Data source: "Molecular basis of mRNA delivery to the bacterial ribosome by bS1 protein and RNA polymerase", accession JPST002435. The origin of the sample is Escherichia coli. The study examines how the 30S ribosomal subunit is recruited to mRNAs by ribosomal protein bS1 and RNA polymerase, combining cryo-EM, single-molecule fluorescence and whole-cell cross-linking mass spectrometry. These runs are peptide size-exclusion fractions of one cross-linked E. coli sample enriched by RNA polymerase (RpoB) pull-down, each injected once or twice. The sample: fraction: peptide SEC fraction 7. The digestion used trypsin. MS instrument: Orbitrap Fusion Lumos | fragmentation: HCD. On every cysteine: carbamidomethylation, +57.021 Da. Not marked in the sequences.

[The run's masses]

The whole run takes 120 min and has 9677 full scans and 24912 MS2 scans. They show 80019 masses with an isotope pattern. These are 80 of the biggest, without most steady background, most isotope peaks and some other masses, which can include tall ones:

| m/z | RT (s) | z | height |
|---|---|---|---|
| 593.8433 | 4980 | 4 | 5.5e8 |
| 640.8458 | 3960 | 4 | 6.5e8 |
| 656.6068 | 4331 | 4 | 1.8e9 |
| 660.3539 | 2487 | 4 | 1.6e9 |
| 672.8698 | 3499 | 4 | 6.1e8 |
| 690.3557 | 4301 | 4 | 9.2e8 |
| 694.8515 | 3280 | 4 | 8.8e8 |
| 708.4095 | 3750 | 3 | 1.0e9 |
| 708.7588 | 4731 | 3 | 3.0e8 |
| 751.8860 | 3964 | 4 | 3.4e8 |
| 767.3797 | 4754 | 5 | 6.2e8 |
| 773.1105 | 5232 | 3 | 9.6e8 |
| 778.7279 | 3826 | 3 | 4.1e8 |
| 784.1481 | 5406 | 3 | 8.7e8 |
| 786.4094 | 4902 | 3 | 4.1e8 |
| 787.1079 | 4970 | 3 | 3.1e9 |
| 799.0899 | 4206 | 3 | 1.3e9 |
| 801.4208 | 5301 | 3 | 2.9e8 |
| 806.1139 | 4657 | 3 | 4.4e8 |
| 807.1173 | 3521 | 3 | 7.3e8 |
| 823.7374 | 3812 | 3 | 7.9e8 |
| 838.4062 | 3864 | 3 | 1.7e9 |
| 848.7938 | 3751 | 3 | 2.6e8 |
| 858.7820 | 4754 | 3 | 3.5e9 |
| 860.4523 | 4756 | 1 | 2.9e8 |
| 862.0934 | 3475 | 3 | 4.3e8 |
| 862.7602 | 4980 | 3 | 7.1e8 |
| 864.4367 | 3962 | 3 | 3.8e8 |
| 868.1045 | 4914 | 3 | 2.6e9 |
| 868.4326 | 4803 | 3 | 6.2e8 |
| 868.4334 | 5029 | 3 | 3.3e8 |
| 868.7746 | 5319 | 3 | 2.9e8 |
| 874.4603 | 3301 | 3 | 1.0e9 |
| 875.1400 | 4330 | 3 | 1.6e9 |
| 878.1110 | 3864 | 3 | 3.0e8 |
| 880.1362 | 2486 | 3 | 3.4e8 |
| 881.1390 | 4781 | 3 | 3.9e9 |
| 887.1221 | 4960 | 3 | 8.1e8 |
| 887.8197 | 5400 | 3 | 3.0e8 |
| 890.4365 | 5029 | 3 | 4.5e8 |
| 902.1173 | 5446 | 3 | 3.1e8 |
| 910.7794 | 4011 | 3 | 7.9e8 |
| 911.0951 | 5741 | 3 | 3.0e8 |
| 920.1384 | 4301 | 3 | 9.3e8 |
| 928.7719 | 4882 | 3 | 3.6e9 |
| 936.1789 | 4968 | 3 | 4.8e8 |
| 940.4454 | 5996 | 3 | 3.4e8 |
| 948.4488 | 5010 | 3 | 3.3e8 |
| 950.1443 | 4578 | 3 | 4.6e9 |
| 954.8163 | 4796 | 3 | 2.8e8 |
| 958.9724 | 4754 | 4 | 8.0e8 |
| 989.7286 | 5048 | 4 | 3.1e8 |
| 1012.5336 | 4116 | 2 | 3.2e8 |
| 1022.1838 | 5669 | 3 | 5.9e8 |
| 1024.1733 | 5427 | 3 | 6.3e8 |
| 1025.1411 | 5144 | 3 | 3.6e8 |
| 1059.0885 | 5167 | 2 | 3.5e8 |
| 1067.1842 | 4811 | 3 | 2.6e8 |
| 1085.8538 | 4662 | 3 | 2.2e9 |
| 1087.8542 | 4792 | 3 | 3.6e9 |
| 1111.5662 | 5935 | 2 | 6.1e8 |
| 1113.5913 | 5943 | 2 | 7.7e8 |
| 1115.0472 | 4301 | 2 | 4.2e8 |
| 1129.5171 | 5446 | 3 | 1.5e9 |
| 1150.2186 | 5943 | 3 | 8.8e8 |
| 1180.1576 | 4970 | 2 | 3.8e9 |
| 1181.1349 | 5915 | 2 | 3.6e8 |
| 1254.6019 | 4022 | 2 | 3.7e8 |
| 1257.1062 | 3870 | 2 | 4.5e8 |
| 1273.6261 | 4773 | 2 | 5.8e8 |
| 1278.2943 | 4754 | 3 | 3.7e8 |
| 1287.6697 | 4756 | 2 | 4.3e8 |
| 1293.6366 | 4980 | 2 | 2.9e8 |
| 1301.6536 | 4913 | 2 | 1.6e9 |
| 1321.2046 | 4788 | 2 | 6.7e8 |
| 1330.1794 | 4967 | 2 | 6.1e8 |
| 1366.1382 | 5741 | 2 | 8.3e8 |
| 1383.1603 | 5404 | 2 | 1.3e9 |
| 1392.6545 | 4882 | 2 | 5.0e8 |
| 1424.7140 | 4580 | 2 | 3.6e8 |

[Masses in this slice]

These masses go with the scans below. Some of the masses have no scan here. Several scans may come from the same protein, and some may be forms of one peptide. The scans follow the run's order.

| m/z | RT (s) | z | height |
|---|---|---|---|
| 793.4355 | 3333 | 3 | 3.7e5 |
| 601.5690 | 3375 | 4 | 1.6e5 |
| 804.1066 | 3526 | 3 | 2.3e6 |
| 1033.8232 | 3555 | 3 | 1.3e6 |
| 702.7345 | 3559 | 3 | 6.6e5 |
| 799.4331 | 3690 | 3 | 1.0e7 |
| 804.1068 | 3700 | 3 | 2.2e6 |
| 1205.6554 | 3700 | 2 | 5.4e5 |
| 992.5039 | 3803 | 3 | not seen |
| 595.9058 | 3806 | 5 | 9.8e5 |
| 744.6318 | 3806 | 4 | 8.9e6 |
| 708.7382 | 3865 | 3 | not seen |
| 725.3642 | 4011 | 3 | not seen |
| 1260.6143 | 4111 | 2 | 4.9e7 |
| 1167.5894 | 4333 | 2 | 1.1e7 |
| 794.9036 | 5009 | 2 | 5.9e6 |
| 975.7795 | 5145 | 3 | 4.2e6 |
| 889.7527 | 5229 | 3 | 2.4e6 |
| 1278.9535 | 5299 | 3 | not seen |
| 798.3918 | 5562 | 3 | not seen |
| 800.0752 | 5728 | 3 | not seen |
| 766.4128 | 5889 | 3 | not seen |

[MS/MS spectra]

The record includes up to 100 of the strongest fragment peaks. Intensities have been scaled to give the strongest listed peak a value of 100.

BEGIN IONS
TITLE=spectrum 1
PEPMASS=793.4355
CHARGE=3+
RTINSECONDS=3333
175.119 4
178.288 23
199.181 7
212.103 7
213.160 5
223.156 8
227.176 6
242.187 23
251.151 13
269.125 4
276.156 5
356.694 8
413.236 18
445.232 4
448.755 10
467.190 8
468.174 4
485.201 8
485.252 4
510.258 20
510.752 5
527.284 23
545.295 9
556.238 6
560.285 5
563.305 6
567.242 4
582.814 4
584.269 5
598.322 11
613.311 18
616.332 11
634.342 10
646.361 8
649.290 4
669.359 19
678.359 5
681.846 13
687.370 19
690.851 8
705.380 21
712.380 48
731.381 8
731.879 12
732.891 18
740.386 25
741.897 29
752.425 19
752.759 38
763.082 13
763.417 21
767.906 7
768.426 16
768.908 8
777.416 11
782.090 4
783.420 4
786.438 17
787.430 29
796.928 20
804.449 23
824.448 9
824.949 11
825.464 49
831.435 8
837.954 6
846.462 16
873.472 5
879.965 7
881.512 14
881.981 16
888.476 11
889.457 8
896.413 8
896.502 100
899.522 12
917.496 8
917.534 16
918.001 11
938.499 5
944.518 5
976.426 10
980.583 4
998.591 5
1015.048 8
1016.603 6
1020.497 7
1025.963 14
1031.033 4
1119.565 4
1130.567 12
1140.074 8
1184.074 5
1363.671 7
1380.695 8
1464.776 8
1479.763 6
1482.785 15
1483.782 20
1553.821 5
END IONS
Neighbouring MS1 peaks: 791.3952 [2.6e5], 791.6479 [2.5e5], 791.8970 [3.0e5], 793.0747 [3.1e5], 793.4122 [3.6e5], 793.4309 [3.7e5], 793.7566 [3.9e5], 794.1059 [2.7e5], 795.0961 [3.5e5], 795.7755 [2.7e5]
Candidate: HIYAQVIAPNGSEVLVAAS(-h2o)TVEK [0.45] or HIYAQVIAPNGSEVLVAAST(-h2o)VEK [0.40] or something unlisted [0.15]
Peak labels, assuming the first: 212.103 -> int PN, 213.160 -> int VI, 223.156 -> a2, 251.151 -> b2, 269.125 -> int PNG, 276.156 -> y2, 356.694 -> b6++, 413.236 -> b7++, 448.755 -> b8++, 485.201 -> int PNGSE, 485.252 -> b4, 527.284 -> y5-H2O, 545.295 -> y5, 582.814 -> b11++, 584.269 -> int PNGSEV, 598.322 -> y6-H2O, 613.311 -> b5, 616.332 -> y6, 669.359 -> y7-H2O, 681.846 -> b13-H2O++, 687.370 -> y7, 690.851 -> b13++, 712.380 -> b6, 731.381 -> b14-H2O++, 731.879 -> b14-NH3++, 732.891 -> y15-H2O++, 740.386 -> b14++, 741.897 -> y15++, 768.426 -> y8-H2O, 768.908 -> y16-NH3++, 777.416 -> y16++, 786.438 -> y8, 787.430 -> parent-H2O+++, 796.928 -> b15++, 824.949 -> y17-H2O++, 825.464 -> b7, 837.954 -> b16-NH3++, 846.462 -> b16++, 873.472 -> b17-NH3++, 881.512 -> y9-H2O, 881.981 -> b17++, 896.502 -> b8, 899.522 -> y9, 917.496 -> b18++, 918.001 -> b18++ isotope, 980.583 -> y10-H2O, 998.591 -> y10, 1363.671 -> b13-NH3, 1380.695 -> b13, 1464.776 -> y15-H2O, 1479.763 -> b14, 1482.785 -> y15, 1483.782 -> y15 isotope, 1553.821 -> y16

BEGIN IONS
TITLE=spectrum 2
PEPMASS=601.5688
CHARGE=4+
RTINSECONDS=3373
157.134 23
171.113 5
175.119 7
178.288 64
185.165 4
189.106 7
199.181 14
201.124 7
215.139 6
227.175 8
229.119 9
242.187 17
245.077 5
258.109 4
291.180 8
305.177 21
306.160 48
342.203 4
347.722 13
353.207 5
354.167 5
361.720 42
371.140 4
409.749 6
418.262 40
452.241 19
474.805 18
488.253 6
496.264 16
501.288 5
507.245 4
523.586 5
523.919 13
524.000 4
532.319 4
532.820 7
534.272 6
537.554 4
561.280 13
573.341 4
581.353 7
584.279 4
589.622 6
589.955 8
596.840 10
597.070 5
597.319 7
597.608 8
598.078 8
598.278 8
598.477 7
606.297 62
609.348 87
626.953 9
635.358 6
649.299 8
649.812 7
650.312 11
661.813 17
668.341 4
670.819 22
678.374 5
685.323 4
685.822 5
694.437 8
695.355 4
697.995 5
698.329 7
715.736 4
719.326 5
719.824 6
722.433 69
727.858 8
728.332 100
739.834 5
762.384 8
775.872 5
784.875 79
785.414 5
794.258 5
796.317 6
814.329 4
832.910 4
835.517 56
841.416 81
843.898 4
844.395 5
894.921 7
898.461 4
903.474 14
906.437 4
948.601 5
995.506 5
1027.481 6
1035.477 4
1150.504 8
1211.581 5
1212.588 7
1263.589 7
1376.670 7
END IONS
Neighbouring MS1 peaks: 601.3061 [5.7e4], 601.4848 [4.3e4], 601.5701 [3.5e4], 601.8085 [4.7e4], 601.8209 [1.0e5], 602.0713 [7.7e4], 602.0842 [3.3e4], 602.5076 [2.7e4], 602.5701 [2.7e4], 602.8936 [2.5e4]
Candidate: QRPNLLLLDEPTNHLDLDMR [0.99]
Peak labels: 175.119 -> y1, 199.181 -> int LL-CO, 201.124 -> int LD-CO, 227.175 -> int LL, 229.119 -> int LD, 245.077 -> int DE, 305.177 -> b5++, 306.160 -> y2, 342.203 -> int LLD, 353.207 -> b6-NH3++, 361.720 -> b6++, 409.749 -> b7-NH3++, 418.262 -> b7++, 474.805 -> b8++, 496.264 -> b4, 507.245 -> y8++, 523.586 -> y13+++, 532.319 -> b9++, 534.272 -> y4, 561.280 -> y14+++, 581.353 -> a5, 596.840 -> b10++, 597.070 -> parent-H2O++++, 597.319 -> parent-H2O++++ isotope, 606.297 -> y10++, 609.348 -> b5, 649.299 -> y5, 661.813 -> y11-H2O++, 670.819 -> y11++, 694.437 -> a6, 719.326 -> y12-H2O++, 719.824 -> y12-NH3++, 722.433 -> b6, 728.332 -> y12++, 762.384 -> y6, 775.872 -> y13-H2O++, 784.875 -> y13++, 832.910 -> y14-NH3++, 835.517 -> b7, 841.416 -> y14++, 948.601 -> b8, 1211.581 -> y10, 1212.588 -> y10 isotope

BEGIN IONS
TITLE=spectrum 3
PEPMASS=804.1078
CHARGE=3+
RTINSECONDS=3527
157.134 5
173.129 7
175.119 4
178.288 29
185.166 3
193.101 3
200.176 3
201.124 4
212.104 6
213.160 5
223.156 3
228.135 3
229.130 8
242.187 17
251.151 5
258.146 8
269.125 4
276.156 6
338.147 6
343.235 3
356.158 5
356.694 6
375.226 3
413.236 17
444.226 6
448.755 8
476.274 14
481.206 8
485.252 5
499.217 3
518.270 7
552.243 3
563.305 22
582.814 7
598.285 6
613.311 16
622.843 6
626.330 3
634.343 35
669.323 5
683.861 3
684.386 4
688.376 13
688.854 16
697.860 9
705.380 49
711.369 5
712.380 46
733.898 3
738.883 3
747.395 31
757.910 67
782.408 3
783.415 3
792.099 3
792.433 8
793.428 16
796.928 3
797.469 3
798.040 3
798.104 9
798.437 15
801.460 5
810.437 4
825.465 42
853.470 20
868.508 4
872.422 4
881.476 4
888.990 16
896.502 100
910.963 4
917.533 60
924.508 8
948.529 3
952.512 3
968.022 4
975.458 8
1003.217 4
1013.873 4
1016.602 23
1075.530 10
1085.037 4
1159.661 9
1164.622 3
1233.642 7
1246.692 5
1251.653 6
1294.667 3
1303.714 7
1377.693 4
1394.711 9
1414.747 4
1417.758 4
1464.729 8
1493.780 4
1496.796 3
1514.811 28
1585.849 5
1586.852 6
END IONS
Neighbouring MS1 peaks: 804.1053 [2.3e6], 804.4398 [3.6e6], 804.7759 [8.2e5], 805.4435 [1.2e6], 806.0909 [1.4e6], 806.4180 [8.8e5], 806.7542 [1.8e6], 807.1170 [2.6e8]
Candidate: HIYAQVIAPNGSE(me)VLVAASTVEK [0.90]
Peak labels: 173.129 -> int TV-CO, 185.166 -> int VI-CO, 201.124 -> int TV, 212.104 -> int PN, 213.160 -> int VI, 223.156 -> a2, 228.135 -> int QV, 251.151 -> b2, 258.146 -> y2-H2O, 269.125 -> int PNG, 276.156 -> y2, 356.158 -> int PNGS, 356.694 -> b6++, 375.226 -> y3, 413.236 -> b7++, 448.755 -> b8++, 476.274 -> y4, 485.252 -> b4, 499.217 -> int PNGSE(me), 563.305 -> y5, 582.814 -> b11++, 598.285 -> int PNGSE(me)V, 613.311 -> b5, 626.330 -> b12++, 634.343 -> y6, 684.386 -> a6, 688.854 -> b13-H2O++, 697.860 -> b13++, 705.380 -> y7, 712.380 -> b6, 738.883 -> b14-NH3++, 747.395 -> b14++, 757.910 -> y15++, 793.428 -> y16++, 797.469 -> a7, 798.104 -> parent-H2O+++, 798.437 -> parent-NH3+++, 825.465 -> b7, 853.470 -> b16++, 868.508 -> a8, 888.990 -> b17++, 896.502 -> b8, 917.533 -> y9, 924.508 -> b18++, 968.022 -> b19++, 1016.602 -> y10, 1159.661 -> y11, 1164.622 -> b11, 1233.642 -> b12-H2O, 1246.692 -> y12, 1251.653 -> b12, 1303.714 -> y13, 1377.693 -> b13-NH3, 1394.711 -> b13, 1417.758 -> y14, 1493.780 -> b14, 1496.796 -> y15-H2O, 1514.811 -> y15, 1585.849 -> y16, 1586.852 -> y16 isotope

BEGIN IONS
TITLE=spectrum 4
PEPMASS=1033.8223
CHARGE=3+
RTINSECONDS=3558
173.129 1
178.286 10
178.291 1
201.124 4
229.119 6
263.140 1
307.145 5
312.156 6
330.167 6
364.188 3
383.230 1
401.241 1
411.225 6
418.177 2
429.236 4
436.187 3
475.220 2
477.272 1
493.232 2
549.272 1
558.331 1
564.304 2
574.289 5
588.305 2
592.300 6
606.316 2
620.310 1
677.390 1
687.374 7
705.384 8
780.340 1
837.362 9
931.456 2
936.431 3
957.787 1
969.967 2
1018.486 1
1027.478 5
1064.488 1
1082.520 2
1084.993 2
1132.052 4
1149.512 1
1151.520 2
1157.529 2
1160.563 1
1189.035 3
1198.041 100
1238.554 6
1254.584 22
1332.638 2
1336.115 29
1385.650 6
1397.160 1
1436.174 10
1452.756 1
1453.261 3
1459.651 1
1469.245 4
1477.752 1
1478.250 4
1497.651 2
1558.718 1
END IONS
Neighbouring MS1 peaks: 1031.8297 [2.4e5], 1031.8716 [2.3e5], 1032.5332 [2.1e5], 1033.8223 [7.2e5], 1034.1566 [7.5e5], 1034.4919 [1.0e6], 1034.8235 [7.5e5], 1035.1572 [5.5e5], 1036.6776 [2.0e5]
Candidate: VETVYIPEDDRATLCVSSQVGCALECK [0.99]
Peak labels: 201.124 -> a2, 229.119 -> b2, 263.140 -> int VY, 307.145 -> y2, 312.156 -> b3-H2O, 330.167 -> b3, 364.188 -> int TVY, 401.241 -> a4, 411.225 -> b4-H2O, 418.177 -> y3-H2O, 429.236 -> b4, 436.187 -> y3, 477.272 -> int TVYI, 493.232 -> int ETVY, 549.272 -> y4, 564.304 -> a5, 574.289 -> b5-H2O, 592.300 -> b5, 620.310 -> y5, 677.390 -> a6, 687.374 -> b6-H2O, 705.384 -> b6, 780.340 -> y6, 837.362 -> y7, 931.456 -> b16++, 936.431 -> y8, 957.787 -> y25+++, 969.967 -> y17++, 1018.486 -> b18++, 1027.478 -> y18++, 1064.488 -> y9, 1082.520 -> b19++, 1084.993 -> y19++, 1132.052 -> b20++, 1149.512 -> y20++, 1151.520 -> y10, 1160.563 -> b21++, 1189.035 -> y21-H2O++, 1198.041 -> y21++, 1238.554 -> y11, 1254.584 -> y22++, 1332.638 -> b24++, 1336.115 -> y23++, 1385.650 -> y24++, 1397.160 -> b25++, 1436.174 -> y25++, 1497.651 -> y13

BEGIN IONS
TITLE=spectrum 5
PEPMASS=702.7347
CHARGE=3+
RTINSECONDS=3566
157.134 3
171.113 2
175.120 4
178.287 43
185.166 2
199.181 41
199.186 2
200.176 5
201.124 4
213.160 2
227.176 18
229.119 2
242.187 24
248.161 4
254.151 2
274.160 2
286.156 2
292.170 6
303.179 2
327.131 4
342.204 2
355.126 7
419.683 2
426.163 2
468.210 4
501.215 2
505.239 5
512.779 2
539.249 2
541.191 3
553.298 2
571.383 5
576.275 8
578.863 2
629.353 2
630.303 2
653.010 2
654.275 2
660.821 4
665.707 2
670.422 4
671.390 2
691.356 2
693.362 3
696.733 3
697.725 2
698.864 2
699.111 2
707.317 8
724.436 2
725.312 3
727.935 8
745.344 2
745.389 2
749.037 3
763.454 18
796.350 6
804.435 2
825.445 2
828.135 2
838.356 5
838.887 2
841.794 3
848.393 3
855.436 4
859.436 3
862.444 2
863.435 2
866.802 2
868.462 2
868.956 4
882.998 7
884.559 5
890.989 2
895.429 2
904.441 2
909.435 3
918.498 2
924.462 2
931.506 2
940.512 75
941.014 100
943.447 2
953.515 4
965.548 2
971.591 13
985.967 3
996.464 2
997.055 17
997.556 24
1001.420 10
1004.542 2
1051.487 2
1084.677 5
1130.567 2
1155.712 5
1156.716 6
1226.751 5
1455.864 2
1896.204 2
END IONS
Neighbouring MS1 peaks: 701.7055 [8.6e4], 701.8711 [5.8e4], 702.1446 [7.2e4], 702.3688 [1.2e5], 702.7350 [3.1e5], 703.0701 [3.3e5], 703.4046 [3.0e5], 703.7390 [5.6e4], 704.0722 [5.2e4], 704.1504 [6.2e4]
Candidate: LLDN(-nh3)AAADLAAISGQKPLITK [0.70] or something unlisted [0.30]
Peak labels: 199.181 -> a2, 227.176 -> b2, 248.161 -> y2, 342.204 -> b3, 355.126 -> int DN(-nh3)AA, 571.383 -> y5, 670.422 -> y13++, 696.733 -> parent-H2O+++, 727.935 -> y14++, 763.454 -> y15++, 882.998 -> y18++, 884.559 -> y8, 931.506 -> y19-H2O++, 940.512 -> y19++, 941.014 -> y19++ isotope, 971.591 -> y9, 997.055 -> y20++, 997.556 -> y20++ isotope, 1084.677 -> y10, 1155.712 -> y11, 1156.716 -> y11 isotope, 1226.751 -> y12

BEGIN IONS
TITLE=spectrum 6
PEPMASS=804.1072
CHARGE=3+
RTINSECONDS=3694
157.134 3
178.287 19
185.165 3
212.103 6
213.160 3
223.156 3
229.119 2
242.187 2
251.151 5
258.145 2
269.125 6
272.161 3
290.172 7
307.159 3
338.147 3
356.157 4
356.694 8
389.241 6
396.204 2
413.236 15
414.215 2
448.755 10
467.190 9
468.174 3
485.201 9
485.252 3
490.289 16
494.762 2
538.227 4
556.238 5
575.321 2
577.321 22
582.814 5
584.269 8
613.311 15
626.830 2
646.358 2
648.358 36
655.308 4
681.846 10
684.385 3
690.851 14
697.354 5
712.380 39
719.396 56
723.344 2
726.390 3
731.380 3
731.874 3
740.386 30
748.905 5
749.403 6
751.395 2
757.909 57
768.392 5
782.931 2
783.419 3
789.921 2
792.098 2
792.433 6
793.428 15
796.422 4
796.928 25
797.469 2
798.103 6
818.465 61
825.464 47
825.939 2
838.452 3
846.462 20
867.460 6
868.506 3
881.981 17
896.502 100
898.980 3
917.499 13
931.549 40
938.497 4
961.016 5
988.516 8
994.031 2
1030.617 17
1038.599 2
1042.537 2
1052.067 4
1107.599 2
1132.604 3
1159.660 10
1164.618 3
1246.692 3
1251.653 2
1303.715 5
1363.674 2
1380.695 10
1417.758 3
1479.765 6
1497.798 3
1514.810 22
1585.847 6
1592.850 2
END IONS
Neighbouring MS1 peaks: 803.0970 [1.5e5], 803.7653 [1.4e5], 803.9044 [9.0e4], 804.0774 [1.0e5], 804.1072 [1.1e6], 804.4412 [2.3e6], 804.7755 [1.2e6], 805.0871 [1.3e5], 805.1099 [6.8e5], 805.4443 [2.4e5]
The same precursor as scan 3, but 3 min later. A modification may sit on another residue here, which would move the fragments between the two sites. The peaks in common include that scan's y11, y12, y13, y14, y15, y15++, y16 and y16++.
Candidate: HIYAQVIAPNGSEVLVAASTVE(me)K [0.90]
Peak labels: 185.165 -> int VI-CO, 212.103 -> int PN, 213.160 -> int VI, 223.156 -> a2, 229.119 -> int EV, 251.151 -> b2, 269.125 -> int PNG, 272.161 -> y2-H2O, 290.172 -> y2, 307.159 -> b5++, 356.157 -> int PNGS, 356.694 -> b6++, 389.241 -> y3, 396.204 -> b3-H2O, 413.236 -> b7++, 414.215 -> b3, 448.755 -> b8++, 485.201 -> int PNGSE, 485.252 -> b4, 490.289 -> y4, 577.321 -> y5, 582.814 -> b11++, 584.269 -> int PNGSEV, 613.311 -> b5, 648.358 -> y6, 681.846 -> b13-H2O++, 684.385 -> a6, 690.851 -> b13++, 712.380 -> b6, 719.396 -> y7, 731.380 -> b14-H2O++, 731.874 -> b14-NH3++, 740.386 -> b14++, 748.905 -> y15-H2O++, 749.403 -> y15-H2O++ isotope, 757.909 -> y15++, 793.428 -> y16++, 796.928 -> b15++, 797.469 -> a7, 798.103 -> parent-H2O+++, 818.465 -> y8, 825.464 -> b7, 846.462 -> b16++, 868.506 -> a8, 881.981 -> b17++, 896.502 -> b8, 917.499 -> b18++, 931.549 -> y9, 961.016 -> b19++, 1030.617 -> y10, 1052.067 -> b21-H2O++, 1107.599 -> b10, 1132.604 -> b22++, 1159.660 -> y11, 1164.618 -> b11, 1246.692 -> y12, 1251.653 -> b12, 1303.715 -> y13, 1363.674 -> b13-NH3, 1380.695 -> b13, 1417.758 -> y14, 1479.765 -> b14, 1497.798 -> y15-NH3, 1514.810 -> y15, 1585.847 -> y16, 1592.850 -> b15

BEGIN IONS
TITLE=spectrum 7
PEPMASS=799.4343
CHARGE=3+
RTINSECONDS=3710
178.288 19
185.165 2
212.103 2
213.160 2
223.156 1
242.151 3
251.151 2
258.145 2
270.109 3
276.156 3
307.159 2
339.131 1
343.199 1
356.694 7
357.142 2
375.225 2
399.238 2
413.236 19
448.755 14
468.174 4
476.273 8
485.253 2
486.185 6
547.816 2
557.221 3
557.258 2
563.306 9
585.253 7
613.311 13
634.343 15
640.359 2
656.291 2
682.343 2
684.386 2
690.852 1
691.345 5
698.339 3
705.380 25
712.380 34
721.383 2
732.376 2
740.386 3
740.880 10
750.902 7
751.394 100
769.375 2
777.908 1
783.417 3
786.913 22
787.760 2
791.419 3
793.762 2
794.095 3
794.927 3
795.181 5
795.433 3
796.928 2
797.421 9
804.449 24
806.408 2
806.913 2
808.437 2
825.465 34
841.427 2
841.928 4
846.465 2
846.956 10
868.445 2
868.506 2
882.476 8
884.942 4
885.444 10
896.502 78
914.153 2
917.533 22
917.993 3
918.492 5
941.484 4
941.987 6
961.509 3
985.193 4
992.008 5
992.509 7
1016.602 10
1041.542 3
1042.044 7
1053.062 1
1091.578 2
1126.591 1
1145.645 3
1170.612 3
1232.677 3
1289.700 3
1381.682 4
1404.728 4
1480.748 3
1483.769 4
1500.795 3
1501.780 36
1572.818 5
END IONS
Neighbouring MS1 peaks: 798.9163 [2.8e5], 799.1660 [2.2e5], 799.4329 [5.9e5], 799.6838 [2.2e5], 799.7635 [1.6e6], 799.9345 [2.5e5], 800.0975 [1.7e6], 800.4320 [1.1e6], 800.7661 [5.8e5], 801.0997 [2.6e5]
Compared with scan 6, this peptide measures about 14.02 Da lighter. The peaks in common include that scan's b7, b7++, b8, b8++, b13++, b14++, b15++ and b16++. Moved by the same mass: that scan's y2 to 276.156, y3 to 375.225, y4 to 476.273, y5 to 563.306, y6 to 634.343.
Candidate: HIYAQVIAPNGSEVLVAASTVEK [0.99]
Peak labels: 185.165 -> int VI-CO, 212.103 -> int PN, 213.160 -> int VI, 223.156 -> a2, 242.151 -> int VAA, 251.151 -> b2, 258.145 -> y2-H2O, 276.156 -> y2, 307.159 -> b5++, 356.694 -> b6++, 375.225 -> y3, 413.236 -> b7++, 448.755 -> b8++, 476.273 -> y4, 485.253 -> b4, 563.306 -> y5, 613.311 -> b5, 634.343 -> y6, 682.343 -> b13-NH3++, 684.386 -> a6, 690.852 -> b13++, 705.380 -> y7, 712.380 -> b6, 740.386 -> b14++, 750.902 -> y15++, 777.908 -> y16-NH3++, 793.762 -> parent-NH3+++, 794.095 -> parent-NH3+++ isotope, 796.928 -> b15++, 804.449 -> y8, 808.437 -> b7-NH3, 825.465 -> b7, 846.465 -> b16++, 868.506 -> a8, 896.502 -> b8, 917.533 -> y9, 1016.602 -> y10, 1145.645 -> y11, 1232.677 -> y12, 1289.700 -> y13, 1483.769 -> y15-NH3, 1500.795 -> y15

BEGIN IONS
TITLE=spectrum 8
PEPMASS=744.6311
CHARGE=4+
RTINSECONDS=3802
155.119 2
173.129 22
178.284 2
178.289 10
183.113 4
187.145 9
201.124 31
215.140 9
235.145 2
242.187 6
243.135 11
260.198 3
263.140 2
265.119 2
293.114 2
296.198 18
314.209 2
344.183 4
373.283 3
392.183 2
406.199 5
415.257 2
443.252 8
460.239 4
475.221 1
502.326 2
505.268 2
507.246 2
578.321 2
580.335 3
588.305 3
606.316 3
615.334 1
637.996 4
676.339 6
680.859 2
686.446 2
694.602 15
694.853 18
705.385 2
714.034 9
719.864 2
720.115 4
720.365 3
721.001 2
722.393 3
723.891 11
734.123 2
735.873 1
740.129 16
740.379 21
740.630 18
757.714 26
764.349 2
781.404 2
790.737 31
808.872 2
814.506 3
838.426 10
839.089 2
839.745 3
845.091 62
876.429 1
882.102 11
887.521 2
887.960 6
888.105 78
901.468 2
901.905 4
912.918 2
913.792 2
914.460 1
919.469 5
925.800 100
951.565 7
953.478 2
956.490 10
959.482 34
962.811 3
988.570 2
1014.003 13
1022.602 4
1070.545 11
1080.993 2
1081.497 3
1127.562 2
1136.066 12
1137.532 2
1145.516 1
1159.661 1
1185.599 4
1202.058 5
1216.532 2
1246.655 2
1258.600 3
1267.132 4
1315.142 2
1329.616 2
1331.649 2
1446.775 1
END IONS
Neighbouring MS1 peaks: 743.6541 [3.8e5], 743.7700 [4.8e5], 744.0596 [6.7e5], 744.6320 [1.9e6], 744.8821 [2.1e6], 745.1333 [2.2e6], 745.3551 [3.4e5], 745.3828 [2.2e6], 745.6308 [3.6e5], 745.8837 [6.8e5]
Candidate: VTIEYVMLDHVNDGTEHAHQLAELLK [0.99]
Peak labels: 173.129 -> a2, 183.113 -> b2-H2O, 187.145 -> y3++, 201.124 -> b2, 215.140 -> int TI, 235.145 -> int YV-CO, 242.187 -> y2-H2O, 243.135 -> int IE, 260.198 -> y2, 263.140 -> int YV, 265.119 -> int EY-CO, 293.114 -> int EY, 296.198 -> b3-H2O, 314.209 -> b3, 344.183 -> int TIE, 373.283 -> y3, 392.183 -> int EYV, 406.199 -> int IEY, 415.257 -> a4, 443.252 -> b4, 502.326 -> y4, 505.268 -> int IEYV, 507.246 -> int TIEY, 578.321 -> a5, 580.335 -> y10++, 588.305 -> b5-H2O, 606.316 -> b5, 637.996 -> y17+++, 676.339 -> y18+++, 686.446 -> y6, 694.602 -> y24++++, 694.853 -> y24++++ isotope, 705.385 -> b6, 714.034 -> y19+++, 719.864 -> y25++++, 720.115 -> y25++++ isotope, 720.365 -> y25++++ 2nd isotope, 723.891 -> y13++, 740.129 -> parent-H2O++++, 740.379 -> parent-NH3++++, 740.630 -> parent-NH3++++ isotope, 757.714 -> y20+++, 781.404 -> y14++, 790.737 -> y21+++, 814.506 -> y7, 838.426 -> y15++, 845.091 -> y22+++, 887.960 -> y16++, 888.105 -> y23+++, 925.800 -> y24+++, 951.565 -> y8, 956.490 -> y17++, 959.482 -> y25+++, 1014.003 -> y18++, 1022.602 -> y9, 1070.545 -> y19++, 1081.497 -> b19++, 1127.562 -> y20-NH3++, 1136.066 -> y20++, 1159.661 -> y10, 1185.599 -> y21++, 1267.132 -> y22++, 1331.649 -> y23++, 1446.775 -> y13

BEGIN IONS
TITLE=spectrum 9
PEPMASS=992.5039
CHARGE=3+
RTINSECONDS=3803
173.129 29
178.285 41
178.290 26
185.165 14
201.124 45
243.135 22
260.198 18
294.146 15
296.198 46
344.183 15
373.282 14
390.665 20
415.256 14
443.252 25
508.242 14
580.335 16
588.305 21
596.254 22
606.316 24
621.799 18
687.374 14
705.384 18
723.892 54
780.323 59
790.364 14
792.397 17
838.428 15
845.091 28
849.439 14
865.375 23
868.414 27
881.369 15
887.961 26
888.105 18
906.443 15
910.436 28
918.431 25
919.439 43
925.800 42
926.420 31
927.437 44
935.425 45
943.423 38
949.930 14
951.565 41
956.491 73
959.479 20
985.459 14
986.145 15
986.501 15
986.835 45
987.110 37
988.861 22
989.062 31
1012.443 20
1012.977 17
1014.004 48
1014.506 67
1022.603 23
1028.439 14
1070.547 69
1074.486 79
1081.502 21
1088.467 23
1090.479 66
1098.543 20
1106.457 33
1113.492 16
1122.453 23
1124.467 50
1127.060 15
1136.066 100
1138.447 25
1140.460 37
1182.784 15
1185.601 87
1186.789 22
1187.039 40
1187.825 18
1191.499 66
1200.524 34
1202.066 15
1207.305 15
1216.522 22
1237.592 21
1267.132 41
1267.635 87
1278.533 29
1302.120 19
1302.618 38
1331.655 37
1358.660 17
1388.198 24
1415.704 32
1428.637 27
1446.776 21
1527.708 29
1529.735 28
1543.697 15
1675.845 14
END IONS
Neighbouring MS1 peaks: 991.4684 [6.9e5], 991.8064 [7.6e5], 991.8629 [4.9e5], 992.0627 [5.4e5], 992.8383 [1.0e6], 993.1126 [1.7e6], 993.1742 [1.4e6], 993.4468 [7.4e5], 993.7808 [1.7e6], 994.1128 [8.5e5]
The same neutral mass as scan 8, in a different charge state and at about the same time. Recurring here: that scan's y19++, y20++, y21++, y22++, y23++, y23+++, y24+++ and y25+++.
Candidate: VTIEYVMLDHVNDGTEHAHQLAELLK [0.99]
Peak labels: 173.129 -> a2, 201.124 -> b2, 260.198 -> y2, 296.198 -> b3-H2O, 344.183 -> int TIE, 373.282 -> y3, 415.256 -> a4, 443.252 -> b4, 580.335 -> y10++, 588.305 -> b5-H2O, 606.316 -> b5, 687.374 -> b6-H2O, 705.384 -> b6, 723.892 -> y13++, 838.428 -> y15++, 887.961 -> y16++, 888.105 -> y23+++, 925.800 -> y24+++, 951.565 -> y8, 956.491 -> y17++, 959.479 -> y25+++, 986.501 -> parent-H2O+++, 986.835 -> parent-NH3+++, 1012.977 -> b18++, 1014.004 -> y18++, 1014.506 -> y18++ isotope, 1022.603 -> y9, 1070.547 -> y19++, 1081.502 -> b19++, 1127.060 -> y20-H2O++, 1136.066 -> y20++, 1185.601 -> y21++, 1237.592 -> b22++, 1267.132 -> y22++, 1267.635 -> y22++ isotope, 1302.120 -> b23++, 1302.618 -> b23++ isotope, 1331.655 -> y23++, 1358.660 -> b24++, 1388.198 -> y24++, 1446.776 -> y13, 1529.735 -> b13, 1675.845 -> y15

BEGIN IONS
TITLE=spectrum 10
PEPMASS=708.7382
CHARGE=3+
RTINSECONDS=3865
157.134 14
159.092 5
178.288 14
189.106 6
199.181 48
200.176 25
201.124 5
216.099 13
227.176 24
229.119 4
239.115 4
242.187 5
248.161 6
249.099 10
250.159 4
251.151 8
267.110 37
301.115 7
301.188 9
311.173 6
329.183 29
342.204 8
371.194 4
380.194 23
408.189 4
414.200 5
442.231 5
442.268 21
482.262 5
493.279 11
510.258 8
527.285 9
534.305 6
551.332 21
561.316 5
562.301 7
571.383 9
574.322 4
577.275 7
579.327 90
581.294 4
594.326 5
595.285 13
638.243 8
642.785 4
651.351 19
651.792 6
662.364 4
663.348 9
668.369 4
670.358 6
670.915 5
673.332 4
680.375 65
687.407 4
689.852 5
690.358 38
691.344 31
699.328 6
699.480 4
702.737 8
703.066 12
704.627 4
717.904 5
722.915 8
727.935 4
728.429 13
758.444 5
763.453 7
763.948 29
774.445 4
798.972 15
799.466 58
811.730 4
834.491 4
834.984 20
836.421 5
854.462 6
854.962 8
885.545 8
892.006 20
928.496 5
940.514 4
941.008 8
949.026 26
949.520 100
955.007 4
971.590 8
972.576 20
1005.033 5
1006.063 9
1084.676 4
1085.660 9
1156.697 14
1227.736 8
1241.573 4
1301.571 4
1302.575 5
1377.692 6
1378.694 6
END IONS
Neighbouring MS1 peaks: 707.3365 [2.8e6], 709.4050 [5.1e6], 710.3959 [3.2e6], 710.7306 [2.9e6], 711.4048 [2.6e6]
Candidate: LLDNAAADLAAISGQ(deam)KPLITK [0.98]
Peak labels: 199.181 -> a2, 227.176 -> b2, 248.161 -> y2, 301.115 -> int DNA, 329.183 -> int AISG, 342.204 -> b3, 371.194 -> int AADL, 414.200 -> int LDNA, 510.258 -> b5-NH3, 527.285 -> b5, 571.383 -> y5, 581.294 -> b6-NH3, 651.351 -> b7-H2O, 670.915 -> y13++, 699.480 -> y6, 702.737 -> parent-H2O+++, 703.066 -> parent-NH3+++, 728.429 -> y14++, 763.948 -> y15++, 799.466 -> y16++, 834.984 -> y17++, 885.545 -> y8, 892.006 -> y18++, 940.514 -> y19-H2O++, 941.008 -> y19-NH3++, 949.520 -> y19++, 972.576 -> y9, 1006.063 -> y20++, 1085.660 -> y10, 1156.697 -> y11, 1227.736 -> y12

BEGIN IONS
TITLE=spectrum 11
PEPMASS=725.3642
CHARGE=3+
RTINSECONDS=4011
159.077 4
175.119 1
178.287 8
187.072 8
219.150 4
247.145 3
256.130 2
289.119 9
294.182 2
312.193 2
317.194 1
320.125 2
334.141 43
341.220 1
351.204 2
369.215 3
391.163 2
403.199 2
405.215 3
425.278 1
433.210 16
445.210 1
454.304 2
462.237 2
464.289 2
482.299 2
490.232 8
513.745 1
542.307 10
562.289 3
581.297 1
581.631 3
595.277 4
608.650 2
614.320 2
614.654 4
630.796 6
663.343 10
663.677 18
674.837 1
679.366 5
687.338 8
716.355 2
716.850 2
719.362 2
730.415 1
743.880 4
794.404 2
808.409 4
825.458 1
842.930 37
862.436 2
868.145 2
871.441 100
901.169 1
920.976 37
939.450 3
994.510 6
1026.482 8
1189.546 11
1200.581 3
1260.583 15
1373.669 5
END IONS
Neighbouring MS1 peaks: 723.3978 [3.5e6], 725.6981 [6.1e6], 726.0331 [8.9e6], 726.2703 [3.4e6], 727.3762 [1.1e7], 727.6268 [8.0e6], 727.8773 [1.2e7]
Candidate: DAFVGPTLIAYSMEHPGAAAR [0.99]
Peak labels: 159.077 -> a2, 175.119 -> y1, 187.072 -> b2, 219.150 -> int FV-CO, 247.145 -> int FV, 256.130 -> int GPT, 294.182 -> int PTL-H2O, 312.193 -> int PTL, 317.194 -> y3, 334.141 -> b3, 369.215 -> int GPTL, 405.215 -> a4, 425.278 -> int PTLI, 433.210 -> b4, 462.237 -> a5, 490.232 -> b5, 513.745 -> y10++, 542.307 -> y6, 595.277 -> y11++, 614.320 -> y18+++, 614.654 -> y18+++ isotope, 630.796 -> y12++, 663.343 -> y19+++, 663.677 -> y19+++ isotope, 679.366 -> y7, 687.338 -> y13++, 719.362 -> parent-H2O+++, 743.880 -> y14++, 794.404 -> y15++, 808.409 -> y8, 842.930 -> y16++, 862.436 -> y17-H2O++, 871.441 -> y17++, 920.976 -> y18++, 939.450 -> y9, 994.510 -> y19++, 1026.482 -> y10, 1189.546 -> y11, 1260.583 -> y12, 1373.669 -> y13

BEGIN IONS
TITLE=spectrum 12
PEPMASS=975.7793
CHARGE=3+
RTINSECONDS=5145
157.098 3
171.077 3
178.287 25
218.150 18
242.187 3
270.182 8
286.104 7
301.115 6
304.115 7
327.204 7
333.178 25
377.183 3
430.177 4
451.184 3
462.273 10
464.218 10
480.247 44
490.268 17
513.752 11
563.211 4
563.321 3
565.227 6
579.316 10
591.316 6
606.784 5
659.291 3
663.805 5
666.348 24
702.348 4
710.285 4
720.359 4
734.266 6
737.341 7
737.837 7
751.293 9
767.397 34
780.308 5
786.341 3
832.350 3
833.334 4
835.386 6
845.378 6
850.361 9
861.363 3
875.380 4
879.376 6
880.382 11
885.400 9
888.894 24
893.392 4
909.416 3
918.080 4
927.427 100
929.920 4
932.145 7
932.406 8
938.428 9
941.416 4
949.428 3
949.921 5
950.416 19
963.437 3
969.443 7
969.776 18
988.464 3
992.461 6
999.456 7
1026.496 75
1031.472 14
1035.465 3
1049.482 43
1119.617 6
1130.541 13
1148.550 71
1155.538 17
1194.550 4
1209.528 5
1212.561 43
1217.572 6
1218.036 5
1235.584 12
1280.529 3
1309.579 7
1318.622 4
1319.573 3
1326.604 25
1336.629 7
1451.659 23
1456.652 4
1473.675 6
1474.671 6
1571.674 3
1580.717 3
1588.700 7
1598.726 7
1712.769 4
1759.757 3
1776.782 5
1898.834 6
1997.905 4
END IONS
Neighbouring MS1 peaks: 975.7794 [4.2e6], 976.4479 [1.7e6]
Candidate: unidentified
Part of the spectrum fits: GVLGYTEDDVVSTDFNGEVCTSVFDAK, 3+, precursor 975.45. Ions: 157.098 -> b2, 218.150 -> y2, 270.182 -> b3, 327.204 -> b4, 333.178 -> y3, 480.247 -> y4, 490.268 -> b5, 579.316 -> y5, 591.316 -> b6, 666.348 -> y6, 720.359 -> b7, 767.397 -> y7, 835.386 -> b8, 927.427 -> y8, 950.416 -> b9, 1026.496 -> y9, 1049.482 -> b10, 1148.550 -> b11, 1155.538 -> y10, 1212.561 -> y11, 1235.584 -> b12, 1326.604 -> y12, 1336.629 -> b13, 1451.659 -> b14, 1473.675 -> y13, 1588.700 -> y14, 1598.726 -> b15, 1712.769 -> b16, 1776.782 -> y16, 1898.834 -> b18, 1997.905 -> b19

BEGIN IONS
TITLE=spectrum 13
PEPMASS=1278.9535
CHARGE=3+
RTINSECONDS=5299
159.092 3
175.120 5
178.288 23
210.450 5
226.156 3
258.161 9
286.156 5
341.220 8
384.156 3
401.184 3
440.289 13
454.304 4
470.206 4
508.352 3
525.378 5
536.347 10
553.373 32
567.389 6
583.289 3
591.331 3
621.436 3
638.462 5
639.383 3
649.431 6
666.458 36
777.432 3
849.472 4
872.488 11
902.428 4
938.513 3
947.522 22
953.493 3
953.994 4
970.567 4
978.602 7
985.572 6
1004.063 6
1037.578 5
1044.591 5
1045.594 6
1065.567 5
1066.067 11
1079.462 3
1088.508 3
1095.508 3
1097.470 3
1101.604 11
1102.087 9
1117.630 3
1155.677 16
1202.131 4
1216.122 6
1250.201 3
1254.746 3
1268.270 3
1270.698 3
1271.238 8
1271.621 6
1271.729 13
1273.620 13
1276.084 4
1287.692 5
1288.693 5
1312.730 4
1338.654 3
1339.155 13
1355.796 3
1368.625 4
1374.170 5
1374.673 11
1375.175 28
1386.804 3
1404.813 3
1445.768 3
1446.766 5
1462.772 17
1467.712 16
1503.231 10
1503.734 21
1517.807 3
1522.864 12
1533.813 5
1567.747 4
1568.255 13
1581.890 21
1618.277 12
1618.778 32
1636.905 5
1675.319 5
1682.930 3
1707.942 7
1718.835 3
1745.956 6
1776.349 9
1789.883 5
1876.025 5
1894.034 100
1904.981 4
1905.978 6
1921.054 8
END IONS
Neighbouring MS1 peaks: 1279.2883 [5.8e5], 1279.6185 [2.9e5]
Candidate: WVDSITEAWAMDNDAPKPYQAGTWGPVASVAMITR [0.90]
Peak labels: 159.092 -> W immonium, 175.120 -> y1, 258.161 -> a2, 286.156 -> b2, 401.184 -> b3, 470.206 -> b4-H2O, 583.289 -> b5-H2O, 591.331 -> y5, 777.432 -> y7, 902.428 -> b8, 1044.591 -> y10, 1045.594 -> y10 isotope, 1065.567 -> y20++, 1066.067 -> y20++ isotope, 1088.508 -> b9, 1101.604 -> y11, 1287.692 -> y12, 1288.693 -> y12 isotope, 1338.654 -> y25++, 1374.170 -> y26++, 1374.673 -> y26++ isotope, 1375.175 -> y26++ 2nd isotope, 1445.768 -> y14, 1446.766 -> y14 isotope, 1904.981 -> y18, 1905.978 -> y18 isotope

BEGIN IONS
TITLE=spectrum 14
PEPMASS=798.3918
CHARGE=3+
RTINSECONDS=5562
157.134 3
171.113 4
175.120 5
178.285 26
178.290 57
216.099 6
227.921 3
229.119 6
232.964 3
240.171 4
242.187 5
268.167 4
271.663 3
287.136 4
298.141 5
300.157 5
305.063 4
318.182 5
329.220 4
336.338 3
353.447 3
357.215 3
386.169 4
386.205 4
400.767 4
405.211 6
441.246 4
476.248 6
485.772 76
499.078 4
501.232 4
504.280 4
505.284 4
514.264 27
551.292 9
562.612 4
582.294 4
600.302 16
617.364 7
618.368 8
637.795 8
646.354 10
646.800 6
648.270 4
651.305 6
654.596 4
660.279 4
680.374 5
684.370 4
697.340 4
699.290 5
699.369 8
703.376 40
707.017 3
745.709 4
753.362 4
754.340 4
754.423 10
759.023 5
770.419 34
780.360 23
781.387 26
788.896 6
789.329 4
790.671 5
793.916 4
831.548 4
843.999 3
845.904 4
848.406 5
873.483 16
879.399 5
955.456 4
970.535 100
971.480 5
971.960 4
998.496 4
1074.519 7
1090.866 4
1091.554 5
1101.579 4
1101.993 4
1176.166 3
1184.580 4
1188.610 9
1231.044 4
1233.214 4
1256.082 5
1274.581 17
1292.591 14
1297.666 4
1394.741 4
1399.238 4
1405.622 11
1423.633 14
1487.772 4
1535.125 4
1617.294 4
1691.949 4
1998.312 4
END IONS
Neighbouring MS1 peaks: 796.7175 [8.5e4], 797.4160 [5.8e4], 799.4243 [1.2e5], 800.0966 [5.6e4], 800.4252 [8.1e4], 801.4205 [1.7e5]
Candidate: TNAVDVVLM(ox)DMSMPGIGGLEATR [0.95]
Peak labels: 171.113 -> int AV, 175.120 -> y1, 216.099 -> b2, 268.167 -> int PGI, 287.136 -> b3, 300.157 -> int GLE, 386.205 -> b4, 476.248 -> y4, 485.772 -> y10++, 501.232 -> b5, 551.292 -> y11++, 582.294 -> b6-H2O, 600.302 -> b6, 646.354 -> y6, 699.369 -> b7, 703.376 -> y7, 873.483 -> y9, 970.535 -> y10, 1074.519 -> b10, 1101.579 -> y11, 1188.610 -> y12, 1274.581 -> b12-H2O, 1292.591 -> b12, 1405.622 -> b13-H2O, 1423.633 -> b13

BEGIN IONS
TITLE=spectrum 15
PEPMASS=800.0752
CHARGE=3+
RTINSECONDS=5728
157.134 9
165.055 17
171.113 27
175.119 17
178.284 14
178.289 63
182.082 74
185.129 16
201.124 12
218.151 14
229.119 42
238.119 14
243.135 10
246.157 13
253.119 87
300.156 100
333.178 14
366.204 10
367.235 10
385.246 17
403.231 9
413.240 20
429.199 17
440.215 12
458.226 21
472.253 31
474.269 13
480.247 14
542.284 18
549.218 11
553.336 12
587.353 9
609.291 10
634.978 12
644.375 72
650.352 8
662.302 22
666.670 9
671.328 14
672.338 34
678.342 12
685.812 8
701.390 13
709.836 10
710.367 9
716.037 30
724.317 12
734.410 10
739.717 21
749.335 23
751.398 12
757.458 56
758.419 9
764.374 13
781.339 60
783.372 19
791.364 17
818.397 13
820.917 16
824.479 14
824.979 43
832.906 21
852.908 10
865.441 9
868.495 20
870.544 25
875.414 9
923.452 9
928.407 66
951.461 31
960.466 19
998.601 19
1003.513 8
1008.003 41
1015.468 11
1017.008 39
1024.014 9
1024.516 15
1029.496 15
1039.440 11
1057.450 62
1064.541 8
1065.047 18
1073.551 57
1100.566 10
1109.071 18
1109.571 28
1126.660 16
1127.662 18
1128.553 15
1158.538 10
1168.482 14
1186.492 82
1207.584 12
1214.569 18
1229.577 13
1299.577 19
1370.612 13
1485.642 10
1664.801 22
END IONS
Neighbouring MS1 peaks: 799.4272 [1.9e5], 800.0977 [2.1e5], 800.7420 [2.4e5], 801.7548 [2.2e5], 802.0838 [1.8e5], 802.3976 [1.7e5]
Candidate: AVEGTPFECLKDAFVGPTLIAY [0.90]
Peak labels: 171.113 -> b2, 182.082 -> y1, 253.119 -> y2, 300.156 -> b3, 366.204 -> y3, 440.215 -> b5-H2O, 458.226 -> b5, 709.836 -> b13++, 734.410 -> y7, 783.372 -> b14++, 832.906 -> b15++, 852.908 -> b16-NH3++, 951.461 -> b18-H2O++, 960.466 -> b18++, 1008.003 -> b19-H2O++, 1017.008 -> b19++, 1064.541 -> b20-H2O++, 1065.047 -> b20-NH3++, 1073.551 -> b20++, 1100.566 -> b21-NH3++, 1109.071 -> b21++, 1109.571 -> b21++ isotope, 1664.801 -> b15

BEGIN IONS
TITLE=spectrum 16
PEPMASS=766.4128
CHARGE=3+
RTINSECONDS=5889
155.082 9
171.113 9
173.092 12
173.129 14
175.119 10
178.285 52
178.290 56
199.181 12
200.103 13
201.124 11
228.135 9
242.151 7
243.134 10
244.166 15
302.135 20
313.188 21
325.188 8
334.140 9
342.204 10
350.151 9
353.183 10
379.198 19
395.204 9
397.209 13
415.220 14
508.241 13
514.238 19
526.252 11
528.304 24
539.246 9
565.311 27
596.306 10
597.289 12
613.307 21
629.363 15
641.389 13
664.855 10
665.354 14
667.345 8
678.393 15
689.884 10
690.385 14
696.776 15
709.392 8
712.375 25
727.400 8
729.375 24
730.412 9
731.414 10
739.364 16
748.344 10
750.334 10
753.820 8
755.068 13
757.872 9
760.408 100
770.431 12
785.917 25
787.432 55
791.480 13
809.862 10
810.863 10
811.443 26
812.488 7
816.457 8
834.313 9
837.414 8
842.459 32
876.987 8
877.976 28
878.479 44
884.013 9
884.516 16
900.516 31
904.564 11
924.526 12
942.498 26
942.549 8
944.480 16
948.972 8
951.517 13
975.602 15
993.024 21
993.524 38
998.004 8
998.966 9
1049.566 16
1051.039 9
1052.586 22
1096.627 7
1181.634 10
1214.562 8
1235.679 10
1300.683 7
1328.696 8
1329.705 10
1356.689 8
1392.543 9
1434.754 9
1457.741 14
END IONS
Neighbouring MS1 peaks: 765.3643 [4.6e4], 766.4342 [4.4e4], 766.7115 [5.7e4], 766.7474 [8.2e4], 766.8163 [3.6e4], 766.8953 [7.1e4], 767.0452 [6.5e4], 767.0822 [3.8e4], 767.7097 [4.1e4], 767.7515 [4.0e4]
Candidate: QALTEALIEFEGALVVVSHDR [0.99]
Peak labels: 175.119 -> y1, 200.103 -> b2, 242.151 -> int GAL, 302.135 -> int TEA, 313.188 -> b3, 334.140 -> int FEG, 397.209 -> b4-NH3, 415.220 -> int ALTE, 514.238 -> y4, 526.252 -> b5-NH3, 596.306 -> b6-H2O, 597.289 -> b6-NH3, 613.307 -> y5, 664.855 -> y12++, 665.354 -> y12++ isotope, 709.392 -> b7-H2O, 712.375 -> y6, 727.400 -> b7, 729.375 -> y13++, 760.408 -> parent-H2O+++, 785.917 -> y14++, 811.443 -> y7, 842.459 -> y15++, 877.976 -> y16++, 878.479 -> y16++ isotope, 924.526 -> y8, 942.498 -> y17++, 951.517 -> b9-H2O, 993.024 -> y18++, 993.524 -> y18++ isotope, 1049.566 -> y19++, 1052.586 -> y10, 1181.634 -> y11, 1328.696 -> y12, 1329.705 -> y12 isotope, 1457.741 -> y13

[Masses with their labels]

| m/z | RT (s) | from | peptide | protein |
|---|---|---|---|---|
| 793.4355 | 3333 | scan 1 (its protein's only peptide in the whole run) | HIYAQVIAPNGSEVLVAAS(-h2o)TVEK (site uncertain) | rplR (rests on one peptide) |
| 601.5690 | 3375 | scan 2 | QRPNLLLLDEPTNHLDLDMR | yheS |
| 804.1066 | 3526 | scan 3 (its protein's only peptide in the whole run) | HIYAQVIAPNGSE(me)VLVAASTVEK | rplR (rests on one peptide) |
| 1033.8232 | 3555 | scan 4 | VETVYIPEDDRATLCVSSQVGCALECK | rlmN |
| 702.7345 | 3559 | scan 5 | LLDN(-nh3)AAADLAAISGQKPLITK (uncertain) | rplE, if the peptide is right |
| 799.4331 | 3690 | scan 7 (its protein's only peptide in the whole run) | HIYAQVIAPNGSEVLVAASTVEK | rplR (rests on one peptide) |
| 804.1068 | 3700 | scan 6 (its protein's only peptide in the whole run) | HIYAQVIAPNGSEVLVAASTVE(me)K | rplR (rests on one peptide) |
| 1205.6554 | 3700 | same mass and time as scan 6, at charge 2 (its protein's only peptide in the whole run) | HIYAQVIAPNGSEVLVAASTVE(me)K | rplR (rests on one peptide) |
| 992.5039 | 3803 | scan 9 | VTIEYVMLDHVNDGTEHAHQLAELLK | rlmN |
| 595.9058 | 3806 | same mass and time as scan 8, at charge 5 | VTIEYVMLDHVNDGTEHAHQLAELLK | rlmN |
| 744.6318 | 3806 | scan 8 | VTIEYVMLDHVNDGTEHAHQLAELLK | rlmN |
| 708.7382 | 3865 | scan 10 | LLDNAAADLAAISGQ(deam)KPLITK | rplE |
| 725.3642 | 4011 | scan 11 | DAFVGPTLIAYSMEHPGAAAR | rplJ |
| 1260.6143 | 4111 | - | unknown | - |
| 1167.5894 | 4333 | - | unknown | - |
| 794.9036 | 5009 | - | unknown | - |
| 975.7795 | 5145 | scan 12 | unknown | - |
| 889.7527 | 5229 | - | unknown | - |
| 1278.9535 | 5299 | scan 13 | WVDSITEAWAMDNDAPKPYQAGTWGPVASVAMITR | zwf |
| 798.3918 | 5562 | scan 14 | TNAVDVVLM(ox)DMSMPGIGGLEATR | uvrY |
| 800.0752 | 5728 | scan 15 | AVEGTPFECLKDAFVGPTLIAY | rplJ |
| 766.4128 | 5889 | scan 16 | QALTEALIEFEGALVVVSHDR | yheS |

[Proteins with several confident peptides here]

- Scans 2 and 16: 2 peptides of Probable ATP-binding protein YheS (yheS, P63390). These scans cover residues 447-487 of its 637 residues.
- Scans 4, 8 and 9: 2 peptides of Dual-specificity RNA methyltransferase RlmN (rlmN, Q8XAA4). These scans cover residues 104-130 and 275-300 of its 384 residues.
- Scans 11 and 15: 2 peptides of Large ribosomal subunit protein uL10 (rplJ, P0A7J5). These scans cover residues 63-94 of its 165 residues.